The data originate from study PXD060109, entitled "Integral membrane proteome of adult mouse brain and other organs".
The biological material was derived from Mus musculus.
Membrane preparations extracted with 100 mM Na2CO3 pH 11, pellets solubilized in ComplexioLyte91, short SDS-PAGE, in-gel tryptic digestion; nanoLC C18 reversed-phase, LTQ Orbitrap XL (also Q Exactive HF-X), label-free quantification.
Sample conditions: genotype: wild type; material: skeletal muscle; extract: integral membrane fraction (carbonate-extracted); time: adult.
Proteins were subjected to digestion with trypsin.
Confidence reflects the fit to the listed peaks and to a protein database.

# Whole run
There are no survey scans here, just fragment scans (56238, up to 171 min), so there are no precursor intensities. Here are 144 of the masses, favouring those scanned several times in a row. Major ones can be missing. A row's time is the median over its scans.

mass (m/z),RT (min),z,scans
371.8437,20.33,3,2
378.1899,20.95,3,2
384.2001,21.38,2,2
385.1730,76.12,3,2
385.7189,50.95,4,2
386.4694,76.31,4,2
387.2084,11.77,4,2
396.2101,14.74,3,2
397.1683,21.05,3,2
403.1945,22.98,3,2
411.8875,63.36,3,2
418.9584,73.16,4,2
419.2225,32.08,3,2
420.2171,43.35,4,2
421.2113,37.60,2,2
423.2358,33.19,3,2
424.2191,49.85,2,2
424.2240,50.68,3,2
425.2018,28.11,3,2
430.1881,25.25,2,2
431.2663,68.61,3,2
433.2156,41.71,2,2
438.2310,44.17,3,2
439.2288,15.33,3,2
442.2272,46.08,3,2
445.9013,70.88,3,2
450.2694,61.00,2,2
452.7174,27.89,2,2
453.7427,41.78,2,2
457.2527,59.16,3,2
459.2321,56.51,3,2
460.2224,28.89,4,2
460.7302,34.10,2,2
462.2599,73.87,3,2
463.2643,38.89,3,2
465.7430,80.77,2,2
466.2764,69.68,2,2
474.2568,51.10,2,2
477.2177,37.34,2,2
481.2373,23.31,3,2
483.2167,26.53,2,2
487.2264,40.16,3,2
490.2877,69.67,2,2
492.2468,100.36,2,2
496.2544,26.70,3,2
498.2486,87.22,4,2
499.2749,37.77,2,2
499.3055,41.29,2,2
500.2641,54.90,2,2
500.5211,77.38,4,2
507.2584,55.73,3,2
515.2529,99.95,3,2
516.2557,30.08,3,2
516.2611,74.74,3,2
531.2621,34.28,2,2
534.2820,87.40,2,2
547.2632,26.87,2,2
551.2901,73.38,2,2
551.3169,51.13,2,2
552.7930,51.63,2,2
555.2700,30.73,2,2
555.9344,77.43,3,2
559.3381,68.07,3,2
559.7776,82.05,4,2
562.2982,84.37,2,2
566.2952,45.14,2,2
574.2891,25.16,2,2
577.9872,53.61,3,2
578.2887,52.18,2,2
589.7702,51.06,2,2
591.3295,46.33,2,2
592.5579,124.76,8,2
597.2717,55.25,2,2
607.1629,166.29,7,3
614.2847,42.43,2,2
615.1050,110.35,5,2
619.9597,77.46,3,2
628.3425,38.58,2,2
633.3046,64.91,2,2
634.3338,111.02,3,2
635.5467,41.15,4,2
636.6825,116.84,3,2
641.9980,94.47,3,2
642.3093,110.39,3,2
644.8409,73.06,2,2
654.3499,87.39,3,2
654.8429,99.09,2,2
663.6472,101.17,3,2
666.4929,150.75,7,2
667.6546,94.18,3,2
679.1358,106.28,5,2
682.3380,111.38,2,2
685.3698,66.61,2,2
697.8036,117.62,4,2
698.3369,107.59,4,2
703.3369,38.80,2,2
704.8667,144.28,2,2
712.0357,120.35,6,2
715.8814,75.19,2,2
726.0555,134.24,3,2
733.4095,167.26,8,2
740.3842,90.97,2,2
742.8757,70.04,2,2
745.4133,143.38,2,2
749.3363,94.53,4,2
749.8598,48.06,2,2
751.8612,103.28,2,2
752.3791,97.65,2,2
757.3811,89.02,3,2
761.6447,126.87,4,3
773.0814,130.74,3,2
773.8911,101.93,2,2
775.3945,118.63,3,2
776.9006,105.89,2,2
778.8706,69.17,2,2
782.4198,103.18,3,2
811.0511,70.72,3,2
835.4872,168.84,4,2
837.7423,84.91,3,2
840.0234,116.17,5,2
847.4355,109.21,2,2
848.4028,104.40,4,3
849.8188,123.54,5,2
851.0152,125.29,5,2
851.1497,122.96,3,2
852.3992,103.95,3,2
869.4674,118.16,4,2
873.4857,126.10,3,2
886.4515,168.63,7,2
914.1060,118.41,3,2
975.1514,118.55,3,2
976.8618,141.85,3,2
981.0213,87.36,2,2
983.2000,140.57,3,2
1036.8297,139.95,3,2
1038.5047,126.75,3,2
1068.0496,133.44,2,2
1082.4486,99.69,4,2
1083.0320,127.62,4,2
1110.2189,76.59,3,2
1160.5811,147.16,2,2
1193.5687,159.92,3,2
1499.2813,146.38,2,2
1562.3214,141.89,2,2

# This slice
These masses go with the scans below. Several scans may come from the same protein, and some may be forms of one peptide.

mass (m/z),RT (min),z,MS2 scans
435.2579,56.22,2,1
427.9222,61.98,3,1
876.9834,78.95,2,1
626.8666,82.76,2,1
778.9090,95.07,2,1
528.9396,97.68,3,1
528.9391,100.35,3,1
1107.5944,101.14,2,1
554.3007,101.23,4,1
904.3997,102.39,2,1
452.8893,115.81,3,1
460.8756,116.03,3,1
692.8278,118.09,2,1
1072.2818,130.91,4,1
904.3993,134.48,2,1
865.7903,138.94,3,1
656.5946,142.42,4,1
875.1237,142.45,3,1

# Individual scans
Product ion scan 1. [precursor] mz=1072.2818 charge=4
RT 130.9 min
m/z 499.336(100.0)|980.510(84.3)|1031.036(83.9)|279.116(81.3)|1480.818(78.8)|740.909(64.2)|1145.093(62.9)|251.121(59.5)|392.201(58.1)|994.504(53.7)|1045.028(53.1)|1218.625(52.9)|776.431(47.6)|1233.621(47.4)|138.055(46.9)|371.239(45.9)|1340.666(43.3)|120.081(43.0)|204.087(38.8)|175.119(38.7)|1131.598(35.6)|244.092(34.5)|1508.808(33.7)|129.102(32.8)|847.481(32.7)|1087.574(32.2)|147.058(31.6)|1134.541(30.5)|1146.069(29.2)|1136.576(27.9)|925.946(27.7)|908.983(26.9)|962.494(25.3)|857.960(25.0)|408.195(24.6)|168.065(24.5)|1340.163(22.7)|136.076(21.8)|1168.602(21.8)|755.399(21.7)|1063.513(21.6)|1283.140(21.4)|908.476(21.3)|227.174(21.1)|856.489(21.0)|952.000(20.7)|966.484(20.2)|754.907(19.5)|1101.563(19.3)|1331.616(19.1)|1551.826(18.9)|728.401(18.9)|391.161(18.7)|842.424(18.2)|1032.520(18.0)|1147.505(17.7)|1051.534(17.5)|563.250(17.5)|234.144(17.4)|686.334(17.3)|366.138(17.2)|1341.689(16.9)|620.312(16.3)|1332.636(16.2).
Hits: none found

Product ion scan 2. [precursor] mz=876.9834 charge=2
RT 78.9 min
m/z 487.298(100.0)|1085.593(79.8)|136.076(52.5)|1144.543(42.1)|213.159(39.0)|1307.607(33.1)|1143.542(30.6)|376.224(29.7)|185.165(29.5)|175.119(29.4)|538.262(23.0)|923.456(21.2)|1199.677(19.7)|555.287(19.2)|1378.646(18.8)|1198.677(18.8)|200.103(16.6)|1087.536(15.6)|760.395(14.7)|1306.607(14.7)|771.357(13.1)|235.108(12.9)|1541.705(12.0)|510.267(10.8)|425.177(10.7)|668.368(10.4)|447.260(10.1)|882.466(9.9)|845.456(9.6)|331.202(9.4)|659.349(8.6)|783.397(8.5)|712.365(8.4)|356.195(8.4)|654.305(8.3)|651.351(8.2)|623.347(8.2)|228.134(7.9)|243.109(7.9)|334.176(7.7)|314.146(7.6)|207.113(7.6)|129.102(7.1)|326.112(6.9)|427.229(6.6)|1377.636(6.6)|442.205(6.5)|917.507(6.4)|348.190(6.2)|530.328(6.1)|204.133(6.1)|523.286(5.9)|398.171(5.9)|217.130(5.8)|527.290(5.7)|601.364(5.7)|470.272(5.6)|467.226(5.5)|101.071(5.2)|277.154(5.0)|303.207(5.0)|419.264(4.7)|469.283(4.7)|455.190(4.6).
Hits: {"GAAQNIIPASTGAAK[+27.9949]AVGK": "strong, 85%"}
Ions assigned:
* 204.133 = y2
* 303.207 = y3
* 530.328 = y5
* 601.364 = y6
* 917.507 = y10
* 1085.593 = y12
* 1198.677 = y13
* 200.103 = b3
* 442.205 = b5
* 555.287 = b6
* 668.368 = b7
* 129.102 = y1-H2O
* 425.177 = b5-NH3
* 538.262 = b6-NH3
* 651.351 = b7-NH3
* 101.071 = a2
* 527.290 = a6
* 228.134 = int AVG
* 314.146 = int AQN
* 356.195 = int QNI
* 427.229 = int AQNI
* 1199.677 = y13 iso1

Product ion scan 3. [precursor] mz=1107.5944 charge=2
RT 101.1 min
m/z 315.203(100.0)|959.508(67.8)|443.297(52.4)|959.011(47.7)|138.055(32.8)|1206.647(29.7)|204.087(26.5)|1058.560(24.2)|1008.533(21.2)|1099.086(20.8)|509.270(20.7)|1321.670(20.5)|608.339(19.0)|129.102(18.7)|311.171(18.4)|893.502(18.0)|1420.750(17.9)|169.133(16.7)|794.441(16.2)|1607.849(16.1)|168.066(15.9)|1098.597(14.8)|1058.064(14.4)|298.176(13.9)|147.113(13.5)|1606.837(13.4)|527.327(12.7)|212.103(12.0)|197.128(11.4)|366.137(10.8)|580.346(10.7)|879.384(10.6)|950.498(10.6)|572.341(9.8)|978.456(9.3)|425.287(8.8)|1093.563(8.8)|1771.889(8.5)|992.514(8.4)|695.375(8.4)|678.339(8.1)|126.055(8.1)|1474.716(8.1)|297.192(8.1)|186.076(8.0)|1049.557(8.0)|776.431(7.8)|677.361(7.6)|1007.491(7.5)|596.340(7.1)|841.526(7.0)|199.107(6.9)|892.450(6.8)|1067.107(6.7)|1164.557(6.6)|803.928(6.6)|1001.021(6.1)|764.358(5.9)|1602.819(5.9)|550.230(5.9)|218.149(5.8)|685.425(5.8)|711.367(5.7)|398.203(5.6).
Hits: {"VPTPNVSVVDLTC[+47.9847]RLEKPAK": "strong, 90%"}
Ions assigned:
* 147.113 = y1
* 218.149 = y2
* 315.203 = y3
* 443.297 = y4
* 572.341 = y5
* 685.425 = y6
* 841.526 = y7
* 992.514 = y8
* 1093.563 = y9
* 1206.647 = y10
* 1321.670 = y11
* 1420.750 = y12
* 1606.837 = y14
* 803.928 = y14++
* 959.011 = y17++
* 1058.064 = y19++
* 197.128 = b2
* 298.176 = b3
* 509.270 = b5
* 608.339 = b6
* 695.375 = b7
* 794.441 = b8
* 893.502 = b9
* 1008.533 = b10
* 1771.889 = b16
* 950.498 = b17++
* 129.102 = y1-H2O
* 297.192 = y3-H2O
* 425.287 = y4-H2O
* 1001.021 = y18-NH3++
* 1049.557 = y19-NH3++
* 677.361 = b7-H2O
* 678.339 = b7-NH3
* 776.431 = b8-H2O
* 169.133 = a2
* 580.346 = a6
* 1098.597 = prec-H2O++
* 1099.086 = prec-NH3++
* 199.107 = int PT
* 212.103 = int PN
* 311.171 = int PNV
* 398.203 = int PNVS
* 527.327 = int RLEK
* 550.230 = int C[+47.9847]RLE
* 596.340 = int PNVSVV
* 959.508 = y17++ iso1
* 1058.560 = y19++ iso1
* 1607.849 = y14 iso1

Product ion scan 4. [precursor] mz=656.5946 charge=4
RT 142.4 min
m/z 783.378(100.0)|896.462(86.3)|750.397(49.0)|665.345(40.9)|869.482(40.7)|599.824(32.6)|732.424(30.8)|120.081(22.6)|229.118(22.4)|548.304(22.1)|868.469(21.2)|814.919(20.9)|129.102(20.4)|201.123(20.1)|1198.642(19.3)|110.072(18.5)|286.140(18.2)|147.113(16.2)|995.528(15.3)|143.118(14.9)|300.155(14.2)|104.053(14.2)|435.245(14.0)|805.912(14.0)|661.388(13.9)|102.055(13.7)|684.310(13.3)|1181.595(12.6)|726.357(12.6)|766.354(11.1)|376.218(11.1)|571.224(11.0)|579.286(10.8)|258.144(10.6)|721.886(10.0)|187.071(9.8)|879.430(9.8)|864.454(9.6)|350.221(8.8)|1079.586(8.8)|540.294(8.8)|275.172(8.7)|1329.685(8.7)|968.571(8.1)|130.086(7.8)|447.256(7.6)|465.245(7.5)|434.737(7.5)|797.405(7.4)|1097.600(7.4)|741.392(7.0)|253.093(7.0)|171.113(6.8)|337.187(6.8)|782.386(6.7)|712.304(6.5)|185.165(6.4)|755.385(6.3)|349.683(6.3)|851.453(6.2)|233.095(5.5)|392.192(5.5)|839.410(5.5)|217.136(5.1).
Hits: {"VIHDNFGIVEGLMTT[+27.9949]VHAITATQK": "strong, 85%"}
Ions assigned:
* 147.113 = y1
* 275.172 = y2
* 376.218 = y3
* 447.256 = y4
* 548.304 = y5
* 661.388 = y6
* 732.424 = y7
* 869.482 = y8
* 435.245 = y8++
* 1097.600 = y10
* 1198.642 = y11
* 599.824 = y11++
* 1329.685 = y12
* 665.345 = y12++
* 721.886 = y13++
* 750.397 = y14++
* 814.919 = y15++
* 864.454 = y16++
* 350.221 = b3
* 465.245 = b4
* 579.286 = b5
* 726.357 = b6
* 783.378 = b7
* 392.192 = b7++
* 896.462 = b8
* 995.528 = b9
* 1181.595 = b11
* 129.102 = y1-H2O
* 130.086 = y1-NH3
* 258.144 = y2-NH3
* 1079.586 = y10-H2O
* 540.294 = y10-H2O++
* 741.392 = y14-H2O++
* 805.912 = y15-H2O++
* 766.354 = b7-NH3
* 879.430 = b8-NH3
* 185.165 = a2
* 755.385 = a7
* 868.469 = a8
* 143.118 = int GI-CO
* 171.113 = int GI
* 187.071 = int EG
* 201.123 = int VE-CO
* 229.118 = int VE
* 233.095 = int MT
* 253.093 = int HD
* 286.140 = int VEG
* 300.155 = int EGL
* 102.055 = imm E
* 104.053 = imm M
* 110.072 = imm H
* 120.081 = imm F

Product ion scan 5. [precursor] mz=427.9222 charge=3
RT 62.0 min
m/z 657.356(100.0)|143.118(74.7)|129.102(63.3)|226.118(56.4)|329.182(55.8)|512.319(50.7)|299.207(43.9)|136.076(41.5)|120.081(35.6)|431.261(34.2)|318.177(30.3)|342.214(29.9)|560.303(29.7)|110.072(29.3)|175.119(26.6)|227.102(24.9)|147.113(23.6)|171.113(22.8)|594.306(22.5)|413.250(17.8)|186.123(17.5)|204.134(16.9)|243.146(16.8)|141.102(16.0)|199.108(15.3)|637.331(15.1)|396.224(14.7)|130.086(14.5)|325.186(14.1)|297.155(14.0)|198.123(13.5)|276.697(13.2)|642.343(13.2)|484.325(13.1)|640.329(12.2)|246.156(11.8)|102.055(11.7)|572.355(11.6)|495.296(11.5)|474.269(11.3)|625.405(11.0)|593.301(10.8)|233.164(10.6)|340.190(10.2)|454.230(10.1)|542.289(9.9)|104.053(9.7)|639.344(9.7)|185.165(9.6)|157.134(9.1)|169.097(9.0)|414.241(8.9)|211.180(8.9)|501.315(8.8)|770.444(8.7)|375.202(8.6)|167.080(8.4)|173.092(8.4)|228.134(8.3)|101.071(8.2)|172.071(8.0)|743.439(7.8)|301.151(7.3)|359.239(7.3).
Hits: {"AVGK[+57.0215]VIPELNGK": "weak, 60%", "[+57.0215]-AVGKVIPELNGK": "very weak, 10%"}
The site of the modification is ambiguous.
Ions assigned for the leading candidate:
* 147.113 = y1
* 204.134 = y2
* 318.177 = y3
* 431.261 = y4
* 560.303 = y5
* 657.356 = y6
* 329.182 = y6++
* 770.444 = y7
* 171.113 = b2
* 228.134 = b3
* 413.250 = b4
* 512.319 = b5
* 625.405 = b6
* 129.102 = y1-H2O
* 130.086 = y1-NH3
* 186.123 = y2-H2O
* 301.151 = y3-NH3
* 542.289 = y5-H2O
* 639.344 = y6-H2O
* 640.329 = y6-NH3
* 396.224 = b4-NH3
* 198.123 = b4-H2O++
* 495.296 = b5-NH3
* 143.118 = a2
* 484.325 = a5
* 172.071 = int NG
* 199.108 = int PE-CO
* 227.102 = int PE
* 243.146 = int GK[+57.0215]
* 342.214 = int VGK[+57.0215]
* 454.230 = int PELN
* 102.055 = imm E

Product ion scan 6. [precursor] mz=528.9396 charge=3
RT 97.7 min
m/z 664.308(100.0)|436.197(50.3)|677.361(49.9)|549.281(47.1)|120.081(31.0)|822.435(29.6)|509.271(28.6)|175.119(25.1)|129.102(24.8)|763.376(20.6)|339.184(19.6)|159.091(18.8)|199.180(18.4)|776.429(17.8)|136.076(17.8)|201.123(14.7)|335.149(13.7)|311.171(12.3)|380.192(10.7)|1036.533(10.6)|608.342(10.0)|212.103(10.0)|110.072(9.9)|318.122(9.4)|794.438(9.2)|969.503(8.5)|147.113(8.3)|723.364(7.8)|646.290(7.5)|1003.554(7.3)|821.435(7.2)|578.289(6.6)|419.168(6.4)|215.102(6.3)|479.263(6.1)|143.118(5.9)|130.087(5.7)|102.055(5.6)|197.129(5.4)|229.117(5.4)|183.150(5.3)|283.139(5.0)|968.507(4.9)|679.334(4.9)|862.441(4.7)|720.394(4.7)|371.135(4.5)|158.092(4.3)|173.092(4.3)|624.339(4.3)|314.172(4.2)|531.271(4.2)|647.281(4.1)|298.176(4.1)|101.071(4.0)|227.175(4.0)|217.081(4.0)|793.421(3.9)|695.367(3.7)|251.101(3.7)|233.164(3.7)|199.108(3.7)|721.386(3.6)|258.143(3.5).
Against scan 3, the neutral mass is about 629.38 Da lighter. The peaks in common include that scan's b2, b3, b5 and b6.
Hits: {"VPTPNVS[+27.9949]VVDLTC[+57.0215]R": "strong, 90%"}
Ions assigned:
* 175.119 = y1
* 335.149 = y2
* 436.197 = y3
* 549.281 = y4
* 664.308 = y5
* 763.376 = y6
* 862.441 = y7
* 197.129 = b2
* 298.176 = b3
* 509.271 = b5
* 608.342 = b6
* 723.364 = b7
* 822.435 = b8
* 1036.533 = b10
* 158.092 = y1-NH3
* 318.122 = y2-NH3
* 419.168 = y3-NH3
* 531.271 = y4-H2O
* 647.281 = y5-NH3
* 695.367 = a7
* 794.438 = a8
* 199.108 = int PT
* 201.123 = int DL-CO
* 212.103 = int PN
* 215.102 = int VS[+27.9949]
* 229.117 = int DL
* 311.171 = int PNV
* 314.172 = int VS[+27.9949]V
* 624.339 = int PNVS[+27.9949]VV

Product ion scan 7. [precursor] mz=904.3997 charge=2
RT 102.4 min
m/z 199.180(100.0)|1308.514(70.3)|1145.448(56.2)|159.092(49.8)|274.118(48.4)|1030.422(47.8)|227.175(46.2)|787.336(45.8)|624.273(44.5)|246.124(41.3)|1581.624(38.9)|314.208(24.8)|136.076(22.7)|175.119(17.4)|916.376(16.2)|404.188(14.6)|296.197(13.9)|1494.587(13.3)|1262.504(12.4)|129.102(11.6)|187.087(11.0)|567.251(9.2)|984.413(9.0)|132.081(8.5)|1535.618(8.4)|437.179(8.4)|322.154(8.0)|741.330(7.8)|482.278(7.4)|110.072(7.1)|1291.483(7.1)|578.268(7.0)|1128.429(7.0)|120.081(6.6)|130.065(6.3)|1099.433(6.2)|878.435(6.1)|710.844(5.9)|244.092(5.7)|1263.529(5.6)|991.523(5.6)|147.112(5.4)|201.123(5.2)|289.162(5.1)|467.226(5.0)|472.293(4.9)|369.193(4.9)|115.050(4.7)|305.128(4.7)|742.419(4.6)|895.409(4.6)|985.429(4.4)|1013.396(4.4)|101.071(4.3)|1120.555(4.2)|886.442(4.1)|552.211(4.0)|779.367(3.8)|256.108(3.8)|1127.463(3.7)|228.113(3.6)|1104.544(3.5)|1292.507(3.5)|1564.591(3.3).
Hits: {"LISWYDNEYGYS[+27.9949]NR": "strong, 90%"}
Ions assigned:
* 175.119 = y1
* 289.162 = y2
* 404.188 = y3
* 567.251 = y4
* 624.273 = y5
* 787.336 = y6
* 916.376 = y7
* 1030.422 = y8
* 1145.448 = y9
* 1308.514 = y10
* 1494.587 = y11
* 1581.624 = y12
* 227.175 = b2
* 314.208 = b3
* 1013.396 = y8-NH3
* 1128.429 = y9-NH3
* 1291.483 = y10-NH3
* 1564.591 = y12-NH3
* 296.197 = b3-H2O
* 482.278 = b4-H2O
* 199.180 = a2
* 201.123 = int IS
* 244.092 = int NE
* 246.124 = int SW-CO
* 256.108 = int SW-H2O
* 274.118 = int SW
* 437.179 = int SWY
* 552.211 = int SWYD
* 136.076 = imm Y
* 159.092 = imm W

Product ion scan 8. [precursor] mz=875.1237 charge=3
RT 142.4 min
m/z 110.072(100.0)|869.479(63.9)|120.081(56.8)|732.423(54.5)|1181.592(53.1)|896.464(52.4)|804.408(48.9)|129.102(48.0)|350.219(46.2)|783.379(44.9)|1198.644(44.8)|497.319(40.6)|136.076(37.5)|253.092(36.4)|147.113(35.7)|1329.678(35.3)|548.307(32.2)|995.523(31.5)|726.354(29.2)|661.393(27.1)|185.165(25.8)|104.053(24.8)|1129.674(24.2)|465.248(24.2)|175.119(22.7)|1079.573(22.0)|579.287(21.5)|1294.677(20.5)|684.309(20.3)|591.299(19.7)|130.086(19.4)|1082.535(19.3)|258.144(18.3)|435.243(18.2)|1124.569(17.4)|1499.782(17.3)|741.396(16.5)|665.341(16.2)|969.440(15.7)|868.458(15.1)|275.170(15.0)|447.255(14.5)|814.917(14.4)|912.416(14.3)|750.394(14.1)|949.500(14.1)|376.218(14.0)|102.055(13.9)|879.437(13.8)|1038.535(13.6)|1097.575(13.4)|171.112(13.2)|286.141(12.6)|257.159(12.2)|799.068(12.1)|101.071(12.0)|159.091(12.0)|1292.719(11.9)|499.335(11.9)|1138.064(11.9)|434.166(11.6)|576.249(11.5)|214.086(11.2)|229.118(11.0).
Same neutral mass as scan 4, at another charge and at about the same time. Shared peaks include that scan's y8, y8++, y10, y11, y12, y12++, y14++ and y15++.
Hits: {"VIHDNFGIVEGLMTT[+27.9949]VHAITATQK": "moderate, 75%", "VIHDNFGIVEGLMT[+27.9949]TVHAITATQK": "very weak, 10%"}
The site of the modification is ambiguous.
Ions assigned for the leading candidate:
* 147.113 = y1
* 275.170 = y2
* 376.218 = y3
* 447.255 = y4
* 548.307 = y5
* 661.393 = y6
* 732.423 = y7
* 869.479 = y8
* 435.243 = y8++
* 1097.575 = y10
* 1198.644 = y11
* 1329.678 = y12
* 665.341 = y12++
* 1499.782 = y14
* 750.394 = y14++
* 814.917 = y15++
* 949.500 = y18++
* 804.408 = y22+++
* 350.219 = b3
* 465.248 = b4
* 579.287 = b5
* 726.354 = b6
* 783.379 = b7
* 896.464 = b8
* 995.523 = b9
* 1124.569 = b10
* 1181.592 = b11
* 591.299 = b11++
* 1294.677 = b12
* 1038.535 = b19++
* 129.102 = y1-H2O
* 130.086 = y1-NH3
* 257.159 = y2-H2O
* 258.144 = y2-NH3
* 1079.573 = y10-H2O
* 741.396 = y14-H2O++
* 879.437 = b8-NH3
* 185.165 = a2
* 171.112 = int GI
* 229.118 = int VE
* 253.092 = int HD
* 286.141 = int VEG
* 434.166 = int DNFG
* 101.071 = imm Q
* 102.055 = imm E
* 104.053 = imm M
* 110.072 = imm H
* 120.081 = imm F

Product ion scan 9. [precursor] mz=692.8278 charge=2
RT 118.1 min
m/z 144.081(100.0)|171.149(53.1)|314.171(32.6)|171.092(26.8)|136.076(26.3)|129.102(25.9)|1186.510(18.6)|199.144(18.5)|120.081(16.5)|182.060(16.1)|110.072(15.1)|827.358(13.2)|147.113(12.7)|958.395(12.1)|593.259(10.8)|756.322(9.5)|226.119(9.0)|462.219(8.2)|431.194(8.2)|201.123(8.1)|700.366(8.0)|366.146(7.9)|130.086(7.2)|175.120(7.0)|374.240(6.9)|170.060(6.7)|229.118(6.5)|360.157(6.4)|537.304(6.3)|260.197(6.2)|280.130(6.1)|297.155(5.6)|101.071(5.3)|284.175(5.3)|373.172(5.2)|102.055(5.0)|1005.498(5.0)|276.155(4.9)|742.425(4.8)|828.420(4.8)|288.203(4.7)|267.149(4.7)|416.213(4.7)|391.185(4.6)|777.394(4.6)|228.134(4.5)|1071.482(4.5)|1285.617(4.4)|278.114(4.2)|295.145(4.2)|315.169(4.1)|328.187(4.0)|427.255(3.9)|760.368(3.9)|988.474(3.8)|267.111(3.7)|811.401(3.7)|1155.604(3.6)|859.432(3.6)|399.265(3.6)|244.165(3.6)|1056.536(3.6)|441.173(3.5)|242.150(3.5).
Hits: {"VVDLMAYMAS[+27.9949]KE": "strong, 90%"}
Ions assigned:
* 276.155 = y2
* 391.185 = y3
* 462.219 = y4
* 593.259 = y5
* 756.322 = y6
* 827.358 = y7
* 958.395 = y8
* 1071.482 = y9
* 1186.510 = y10
* 199.144 = b2
* 314.171 = b3
* 427.255 = b4
* 373.172 = y3-H2O
* 171.149 = a2
* 328.187 = int VDL
* 360.157 = int DLM
* 366.146 = int MAY
* 431.194 = int DLMA
* 102.055 = imm E
* 136.076 = imm Y

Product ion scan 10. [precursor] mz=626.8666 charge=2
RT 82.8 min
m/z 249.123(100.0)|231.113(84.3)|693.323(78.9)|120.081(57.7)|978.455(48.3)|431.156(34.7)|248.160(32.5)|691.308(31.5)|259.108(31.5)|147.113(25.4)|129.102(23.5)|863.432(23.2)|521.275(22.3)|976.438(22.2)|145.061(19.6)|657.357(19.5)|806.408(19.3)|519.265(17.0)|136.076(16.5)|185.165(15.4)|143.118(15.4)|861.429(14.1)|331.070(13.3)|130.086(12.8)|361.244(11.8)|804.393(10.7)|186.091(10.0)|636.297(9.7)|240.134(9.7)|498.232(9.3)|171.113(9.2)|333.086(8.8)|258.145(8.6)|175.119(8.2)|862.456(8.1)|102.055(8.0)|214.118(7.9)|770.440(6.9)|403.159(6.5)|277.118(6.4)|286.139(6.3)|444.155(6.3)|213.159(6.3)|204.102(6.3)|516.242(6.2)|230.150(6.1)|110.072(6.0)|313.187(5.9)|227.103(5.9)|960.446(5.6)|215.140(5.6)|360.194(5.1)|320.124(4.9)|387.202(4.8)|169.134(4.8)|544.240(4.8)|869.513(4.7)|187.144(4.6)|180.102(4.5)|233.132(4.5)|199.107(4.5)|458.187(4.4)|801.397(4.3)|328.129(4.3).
Hits: {"AVGK[+27.9949]VIPELNGK": "very weak, 30%", "[+27.9949]-AVGKVIPELNGK": "very weak, 10%"}
The site of the modification is ambiguous.
Ions assigned for the leading candidate:
* 147.113 = y1
* 657.357 = y6
* 770.440 = y7
* 869.513 = y8
* 171.113 = b2
* 129.102 = y1-H2O
* 130.086 = y1-NH3
* 143.118 = a2
* 102.055 = imm E

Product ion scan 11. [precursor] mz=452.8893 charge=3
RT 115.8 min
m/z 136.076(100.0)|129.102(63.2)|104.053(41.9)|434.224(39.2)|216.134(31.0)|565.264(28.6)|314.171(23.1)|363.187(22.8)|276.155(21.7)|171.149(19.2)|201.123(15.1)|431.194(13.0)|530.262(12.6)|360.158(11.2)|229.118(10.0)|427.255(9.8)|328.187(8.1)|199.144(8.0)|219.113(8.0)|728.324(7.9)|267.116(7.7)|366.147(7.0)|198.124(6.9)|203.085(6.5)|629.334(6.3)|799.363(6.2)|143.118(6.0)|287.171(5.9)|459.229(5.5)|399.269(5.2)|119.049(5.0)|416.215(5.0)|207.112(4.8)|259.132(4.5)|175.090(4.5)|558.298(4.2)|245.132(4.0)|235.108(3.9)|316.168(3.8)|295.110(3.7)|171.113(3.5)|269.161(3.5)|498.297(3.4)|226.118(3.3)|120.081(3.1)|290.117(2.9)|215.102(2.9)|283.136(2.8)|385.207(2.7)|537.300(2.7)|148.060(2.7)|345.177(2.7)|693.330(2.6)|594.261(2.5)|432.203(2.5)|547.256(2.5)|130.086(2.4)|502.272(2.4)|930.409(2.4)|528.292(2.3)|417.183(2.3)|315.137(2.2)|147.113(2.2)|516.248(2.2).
Against scan 9, the neutral mass is about 27.99 Da lighter. The peaks in common include that scan's b2, b3, b4 and y2. Shifted by that mass: scan 9's y3 to 363.187, y4 to 434.224, y5 to 565.264, y6 to 728.324, y7 to 799.363.
Hits: {"VVDLMAYMASKE": "very strong, 99%"}
Ions assigned:
* 148.060 = y1
* 276.155 = y2
* 363.187 = y3
* 434.224 = y4
* 565.264 = y5
* 283.136 = y5++
* 728.324 = y6
* 799.363 = y7
* 930.409 = y8
* 199.144 = b2
* 314.171 = b3
* 427.255 = b4
* 558.298 = b5
* 629.334 = b6
* 259.132 = y2-NH3
* 345.177 = y3-H2O
* 416.215 = y4-H2O
* 547.256 = y5-H2O
* 171.149 = a2
* 175.090 = int MA-CO
* 198.124 = int SK-H2O
* 201.123 = int DL-CO
* 203.085 = int MA
* 207.112 = int AY-CO
* 215.102 = int VD
* 216.134 = int SK
* 229.118 = int DL
* 235.108 = int AY
* 245.132 = int LM
* 267.116 = int YM-CO
* 269.161 = int ASK-H2O
* 287.171 = int ASK
* 290.117 = int MAS
* 295.110 = int YM
* 316.168 = int LMA
* 328.187 = int VDL
* 360.158 = int DLM
* 366.147 = int MAY
* 431.194 = int DLMA
* 459.229 = int VDLM
* 104.053 = imm M
* 136.076 = imm Y

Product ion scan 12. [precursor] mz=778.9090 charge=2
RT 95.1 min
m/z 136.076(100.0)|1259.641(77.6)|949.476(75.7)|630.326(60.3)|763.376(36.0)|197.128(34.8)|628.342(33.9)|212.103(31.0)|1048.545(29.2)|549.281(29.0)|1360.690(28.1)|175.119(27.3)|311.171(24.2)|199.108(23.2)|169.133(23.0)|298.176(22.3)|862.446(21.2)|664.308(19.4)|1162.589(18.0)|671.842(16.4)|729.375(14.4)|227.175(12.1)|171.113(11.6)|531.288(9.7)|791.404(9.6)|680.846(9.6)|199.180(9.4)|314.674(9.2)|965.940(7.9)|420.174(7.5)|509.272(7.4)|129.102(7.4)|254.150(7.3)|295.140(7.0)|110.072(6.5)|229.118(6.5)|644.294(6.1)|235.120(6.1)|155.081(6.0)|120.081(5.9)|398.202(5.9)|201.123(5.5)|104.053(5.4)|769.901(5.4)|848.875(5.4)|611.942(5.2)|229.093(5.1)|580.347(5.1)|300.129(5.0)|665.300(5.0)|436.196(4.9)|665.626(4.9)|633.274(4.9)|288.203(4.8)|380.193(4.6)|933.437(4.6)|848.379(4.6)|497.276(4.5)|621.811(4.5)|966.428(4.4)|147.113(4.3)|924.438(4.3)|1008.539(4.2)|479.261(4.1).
Against scan 6, this peptide measures about 27.99 Da lighter. The peaks in common include scan 6's b3, b5, y1, y3, y4, y5, y6 and y7. Shifted by that mass: that scan's b10 to 1008.539.
Hits: {"VPTPNVSVVDLTC[+57.0215]R": "very strong, 99%"}
Ions assigned:
* 175.119 = y1
* 436.196 = y3
* 549.281 = y4
* 664.308 = y5
* 763.376 = y6
* 862.446 = y7
* 949.476 = y8
* 1048.545 = y9
* 1162.589 = y10
* 1259.641 = y11
* 630.326 = y11++
* 1360.690 = y12
* 680.846 = y12++
* 729.375 = y13++
* 197.128 = b2
* 298.176 = b3
* 509.272 = b5
* 1008.539 = b10
* 621.811 = y11-NH3++
* 671.842 = y12-H2O++
* 169.133 = a2
* 769.901 = prec-H2O++
* 171.113 = int PT-CO
* 199.108 = int PT
* 201.123 = int DL-CO
* 212.103 = int PN
* 229.118 = int DL
* 311.171 = int PNV
* 398.202 = int PNVS

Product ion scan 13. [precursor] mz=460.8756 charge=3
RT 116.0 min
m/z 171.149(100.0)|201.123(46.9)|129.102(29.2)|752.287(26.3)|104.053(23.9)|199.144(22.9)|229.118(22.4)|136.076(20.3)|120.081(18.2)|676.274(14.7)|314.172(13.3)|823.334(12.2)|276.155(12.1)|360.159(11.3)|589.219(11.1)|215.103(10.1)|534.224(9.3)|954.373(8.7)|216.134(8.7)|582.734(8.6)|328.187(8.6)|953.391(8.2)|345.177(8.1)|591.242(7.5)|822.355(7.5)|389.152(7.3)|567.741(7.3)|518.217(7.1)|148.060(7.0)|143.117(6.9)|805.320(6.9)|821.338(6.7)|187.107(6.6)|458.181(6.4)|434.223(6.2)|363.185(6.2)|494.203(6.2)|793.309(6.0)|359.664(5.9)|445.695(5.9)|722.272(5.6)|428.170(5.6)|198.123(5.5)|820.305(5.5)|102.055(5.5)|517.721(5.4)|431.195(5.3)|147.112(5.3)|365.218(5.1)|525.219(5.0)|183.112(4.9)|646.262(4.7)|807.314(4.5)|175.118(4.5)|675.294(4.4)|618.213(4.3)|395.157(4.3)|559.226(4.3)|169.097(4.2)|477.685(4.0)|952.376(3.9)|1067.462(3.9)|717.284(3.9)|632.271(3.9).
Hits: no reliable match

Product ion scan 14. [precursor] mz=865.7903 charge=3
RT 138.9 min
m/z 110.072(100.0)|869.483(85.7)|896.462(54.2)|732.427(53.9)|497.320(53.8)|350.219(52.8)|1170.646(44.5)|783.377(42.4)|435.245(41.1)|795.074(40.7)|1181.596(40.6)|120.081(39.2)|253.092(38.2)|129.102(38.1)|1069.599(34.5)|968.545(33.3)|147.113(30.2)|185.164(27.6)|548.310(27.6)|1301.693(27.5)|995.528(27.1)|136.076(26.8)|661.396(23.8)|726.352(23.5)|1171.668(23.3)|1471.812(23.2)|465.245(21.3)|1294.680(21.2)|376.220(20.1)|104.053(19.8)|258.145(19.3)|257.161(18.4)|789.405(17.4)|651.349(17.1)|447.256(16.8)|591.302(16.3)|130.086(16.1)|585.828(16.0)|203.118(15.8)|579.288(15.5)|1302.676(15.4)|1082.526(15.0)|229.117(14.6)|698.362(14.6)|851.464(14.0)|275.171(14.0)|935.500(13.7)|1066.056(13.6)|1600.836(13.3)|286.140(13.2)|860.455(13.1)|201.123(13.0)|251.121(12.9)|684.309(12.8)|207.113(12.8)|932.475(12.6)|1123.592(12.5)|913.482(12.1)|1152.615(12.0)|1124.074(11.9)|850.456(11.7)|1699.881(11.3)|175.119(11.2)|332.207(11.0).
Compared with scan 4, the neutral mass is about 28.00 Da lighter. The peaks in common include that scan's y2, y3, y4, y5, y6, y7, y8 and y8++. Moved by the same mass, divided by the ion's charge: that scan's y10 to 1069.599, y11 to 1170.646, y11++ to 585.828, y12 to 1301.693, y12++ to 651.349.
Hits: {"VIHDNFGIVEGLMTTVHAITATQK": "very strong, 99%"}
Ions assigned:
* 147.113 = y1
* 275.171 = y2
* 376.220 = y3
* 447.256 = y4
* 548.310 = y5
* 661.396 = y6
* 732.427 = y7
* 869.483 = y8
* 435.245 = y8++
* 968.545 = y9
* 1069.599 = y10
* 1170.646 = y11
* 585.828 = y11++
* 1301.693 = y12
* 651.349 = y12++
* 1600.836 = y15
* 850.456 = y16++
* 935.500 = y18++
* 1066.056 = y20++
* 795.074 = y22+++
* 350.219 = b3
* 465.245 = b4
* 579.288 = b5
* 726.352 = b6
* 783.377 = b7
* 896.462 = b8
* 995.528 = b9
* 1181.596 = b11
* 591.302 = b11++
* 1294.680 = b12
* 932.475 = b17++
* 129.102 = y1-H2O
* 130.086 = y1-NH3
* 257.161 = y2-H2O
* 258.145 = y2-NH3
* 851.464 = y8-H2O
* 332.207 = b3-H2O
* 185.164 = a2
* 698.362 = a6
* 201.123 = int TV
* 229.117 = int VE
* 253.092 = int HD
* 286.140 = int VEG
* 104.053 = imm M
* 110.072 = imm H
* 120.081 = imm F

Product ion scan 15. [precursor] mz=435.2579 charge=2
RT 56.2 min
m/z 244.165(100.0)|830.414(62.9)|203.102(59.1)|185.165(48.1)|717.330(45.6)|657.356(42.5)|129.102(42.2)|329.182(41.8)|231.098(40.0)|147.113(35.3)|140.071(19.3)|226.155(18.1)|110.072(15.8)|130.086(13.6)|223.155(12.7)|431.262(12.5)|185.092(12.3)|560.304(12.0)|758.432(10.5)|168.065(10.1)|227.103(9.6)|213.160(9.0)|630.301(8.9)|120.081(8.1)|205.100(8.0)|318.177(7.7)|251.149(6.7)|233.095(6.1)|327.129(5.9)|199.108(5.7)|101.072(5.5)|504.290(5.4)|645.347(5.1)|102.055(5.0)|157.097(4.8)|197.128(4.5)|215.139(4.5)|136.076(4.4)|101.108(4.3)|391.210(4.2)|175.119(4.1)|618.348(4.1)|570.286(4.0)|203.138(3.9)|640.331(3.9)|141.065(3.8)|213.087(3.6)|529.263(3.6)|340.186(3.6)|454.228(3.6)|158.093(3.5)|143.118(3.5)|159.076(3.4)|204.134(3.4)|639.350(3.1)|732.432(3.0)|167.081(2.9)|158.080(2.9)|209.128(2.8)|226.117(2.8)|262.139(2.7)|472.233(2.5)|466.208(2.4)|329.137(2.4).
Hits: {"VIPELNGK": "very strong, 99%"}
Ions assigned:
* 147.113 = y1
* 204.134 = y2
* 318.177 = y3
* 431.262 = y4
* 560.304 = y5
* 657.356 = y6
* 329.182 = y6++
* 213.160 = b2
* 129.102 = y1-H2O
* 130.086 = y1-NH3
* 639.350 = y6-H2O
* 640.331 = y6-NH3
* 185.165 = a2
* 340.186 = int IPE
* 454.228 = int PELN
* 101.108 = imm K
* 102.055 = imm E

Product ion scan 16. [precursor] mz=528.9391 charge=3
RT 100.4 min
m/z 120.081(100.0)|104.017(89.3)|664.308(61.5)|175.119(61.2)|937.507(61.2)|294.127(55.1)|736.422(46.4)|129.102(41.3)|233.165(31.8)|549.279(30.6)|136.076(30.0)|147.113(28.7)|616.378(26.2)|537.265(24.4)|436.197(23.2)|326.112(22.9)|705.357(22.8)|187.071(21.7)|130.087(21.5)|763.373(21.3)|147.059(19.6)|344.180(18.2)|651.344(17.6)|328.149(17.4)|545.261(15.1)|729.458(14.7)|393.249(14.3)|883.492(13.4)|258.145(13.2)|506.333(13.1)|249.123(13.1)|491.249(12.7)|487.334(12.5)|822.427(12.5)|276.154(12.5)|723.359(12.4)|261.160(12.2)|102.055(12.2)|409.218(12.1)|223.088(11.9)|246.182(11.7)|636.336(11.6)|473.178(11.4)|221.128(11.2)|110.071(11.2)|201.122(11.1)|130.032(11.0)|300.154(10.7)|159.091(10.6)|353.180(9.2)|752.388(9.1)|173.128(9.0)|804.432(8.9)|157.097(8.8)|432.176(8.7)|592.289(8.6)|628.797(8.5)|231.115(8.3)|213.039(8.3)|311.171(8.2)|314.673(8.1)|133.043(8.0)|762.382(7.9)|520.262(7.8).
The same precursor as scan 6, but 3 min later. A modification may sit on another residue here, which would move the fragments between the two sites. The peaks in common include scan 6's b7, b8, y1, y3, y4, y5 and y6.
Hits: {"[+27.9949]-VPTPNVSVVDLTC[+57.0215]R": "strong, 85%"}
Ions assigned:
* 175.119 = y1
* 436.197 = y3
* 549.279 = y4
* 664.308 = y5
* 763.373 = y6
* 537.265 = b5
* 636.336 = b6
* 723.359 = b7
* 822.427 = b8
* 705.357 = b7-H2O
* 804.432 = b8-H2O
* 311.171 = int PNV
* 133.043 = imm C(cam)

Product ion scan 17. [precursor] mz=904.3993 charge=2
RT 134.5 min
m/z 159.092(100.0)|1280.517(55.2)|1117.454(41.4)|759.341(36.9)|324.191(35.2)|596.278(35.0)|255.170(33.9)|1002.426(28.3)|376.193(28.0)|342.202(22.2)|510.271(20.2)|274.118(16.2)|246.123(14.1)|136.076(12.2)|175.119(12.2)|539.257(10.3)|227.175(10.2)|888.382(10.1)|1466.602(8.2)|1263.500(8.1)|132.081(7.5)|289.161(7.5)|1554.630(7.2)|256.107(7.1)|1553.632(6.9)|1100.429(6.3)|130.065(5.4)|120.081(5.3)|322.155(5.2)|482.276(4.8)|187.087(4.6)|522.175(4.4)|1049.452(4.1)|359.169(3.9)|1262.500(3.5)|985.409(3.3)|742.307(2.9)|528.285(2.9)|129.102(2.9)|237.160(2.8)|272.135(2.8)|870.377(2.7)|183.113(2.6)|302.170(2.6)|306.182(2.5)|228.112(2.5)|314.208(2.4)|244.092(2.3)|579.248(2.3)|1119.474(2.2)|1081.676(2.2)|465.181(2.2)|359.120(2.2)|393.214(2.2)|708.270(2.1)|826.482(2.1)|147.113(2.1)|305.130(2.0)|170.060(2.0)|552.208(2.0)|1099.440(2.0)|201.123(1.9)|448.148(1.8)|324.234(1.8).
Hits: {"[+27.9949]-LISWYDNEYGYSNR": "strong, 85%"}
Ions assigned:
* 175.119 = y1
* 289.161 = y2
* 376.193 = y3
* 539.257 = y4
* 596.278 = y5
* 759.341 = y6
* 888.382 = y7
* 1002.426 = y8
* 1117.454 = y9
* 1280.517 = y10
* 1466.602 = y11
* 1553.632 = y12
* 255.170 = b2
* 342.202 = b3
* 528.285 = b4
* 1049.452 = b8
* 272.135 = y2-NH3
* 359.169 = y3-NH3
* 579.248 = y5-NH3
* 870.377 = y7-H2O
* 985.409 = y8-NH3
* 1099.440 = y9-H2O
* 1100.429 = y9-NH3
* 1262.500 = y10-H2O
* 1263.500 = y10-NH3
* 237.160 = b2-H2O
* 324.191 = b3-H2O
* 510.271 = b4-H2O
* 227.175 = a2
* 314.208 = a3
* 183.113 = int IS-H2O
* 201.123 = int IS
* 244.092 = int NE
* 246.123 = int SW-CO
* 256.107 = int SW-H2O
* 274.118 = int SW
* 359.120 = int DNE
* 552.208 = int SWYD
* 136.076 = imm Y
* 159.092 = imm W
* 1554.630 = y12 iso1

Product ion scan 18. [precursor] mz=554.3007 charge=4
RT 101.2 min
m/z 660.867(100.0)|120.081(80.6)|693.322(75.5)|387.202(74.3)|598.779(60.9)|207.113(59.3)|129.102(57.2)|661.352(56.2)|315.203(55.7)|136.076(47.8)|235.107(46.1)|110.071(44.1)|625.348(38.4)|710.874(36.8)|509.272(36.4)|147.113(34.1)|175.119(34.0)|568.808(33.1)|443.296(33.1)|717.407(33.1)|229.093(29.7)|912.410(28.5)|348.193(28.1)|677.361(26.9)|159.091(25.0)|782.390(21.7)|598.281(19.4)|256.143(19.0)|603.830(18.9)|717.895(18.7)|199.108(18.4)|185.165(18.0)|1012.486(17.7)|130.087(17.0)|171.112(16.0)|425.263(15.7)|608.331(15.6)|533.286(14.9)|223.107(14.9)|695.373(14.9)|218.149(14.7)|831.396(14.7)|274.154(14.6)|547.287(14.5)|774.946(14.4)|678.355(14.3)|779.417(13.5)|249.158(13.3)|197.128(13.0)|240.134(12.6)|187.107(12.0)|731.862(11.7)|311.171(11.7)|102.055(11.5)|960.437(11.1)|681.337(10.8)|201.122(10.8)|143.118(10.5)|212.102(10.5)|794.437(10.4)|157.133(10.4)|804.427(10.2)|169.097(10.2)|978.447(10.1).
The same neutral mass as scan 3, at another charge and at about the same time. Shared peaks include that scan's b5, b6, b7, b8, y1, y2, y3 and y4.
Hits: {"VPTPNVSVVDLTC[+47.9847]RLEKPAK": "moderate, 80%"}
Ions assigned:
* 147.113 = y1
* 218.149 = y2
* 315.203 = y3
* 443.296 = y4
* 547.287 = y9++
* 603.830 = y10++
* 661.352 = y11++
* 710.874 = y12++
* 197.128 = b2
* 509.272 = b5
* 608.331 = b6
* 695.373 = b7
* 794.437 = b8
* 129.102 = y1-H2O
* 130.087 = y1-NH3
* 201.122 = y2-NH3
* 677.361 = b7-H2O
* 678.355 = b7-NH3
* 311.171 = int PNV
* 102.055 = imm E

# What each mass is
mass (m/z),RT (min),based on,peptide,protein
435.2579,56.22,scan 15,VIPELNGK,Gapdh
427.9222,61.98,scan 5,AVGK[+57.0215]VIPELNGK (uncertain),"Gapdh, if the peptide is right"
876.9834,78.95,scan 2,GAAQNIIPASTGAAK[+27.9949]AVGK,Gapdh
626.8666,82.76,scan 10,AVGK[+27.9949]VIPELNGK (only a guess),"Gapdh, if the peptide is right"
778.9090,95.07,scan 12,VPTPNVSVVDLTC[+57.0215]R,Gapdh (or a close relative)
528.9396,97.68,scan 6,VPTPNVS[+27.9949]VVDLTC[+57.0215]R,Gapdh (or a close relative)
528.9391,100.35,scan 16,[+27.9949]-VPTPNVSVVDLTC[+57.0215]R,Gapdh (or a close relative)
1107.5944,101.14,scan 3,VPTPNVSVVDLTC[+47.9847]RLEKPAK,Gapdh
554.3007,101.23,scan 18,VPTPNVSVVDLTC[+47.9847]RLEKPAK (uncertain),"Gapdh, if the peptide is right"
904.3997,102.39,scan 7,LISWYDNEYGYS[+27.9949]NR,Gapdh
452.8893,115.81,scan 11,VVDLMAYMASKE,Gapdh
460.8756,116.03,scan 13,unknown,-
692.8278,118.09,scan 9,VVDLMAYMAS[+27.9949]KE,Gapdh
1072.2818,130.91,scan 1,unknown,-
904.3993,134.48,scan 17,[+27.9949]-LISWYDNEYGYSNR,Gapdh
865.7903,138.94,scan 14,VIHDNFGIVEGLMTTVHAITATQK,Gapdh
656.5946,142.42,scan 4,VIHDNFGIVEGLMTT[+27.9949]VHAITATQK,Gapdh
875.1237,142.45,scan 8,VIHDNFGIVEGLMTT[+27.9949]VHAITATQK (site uncertain),Gapdh

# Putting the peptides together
- Scans 2, 3, 4, 6, 7, 8, 9, 11, 12, 14, 15, 16 and 17: 7 peptides of Glyceraldehyde-3-phosphate dehydrogenase (Gapdh, P16858). These scans cover residues 161-184, 199-225, 233-252 and 308-333 of its 333 residues. 1 of the peptides could also come from a close relative. Scans 5, 10 and 18 may belong here too.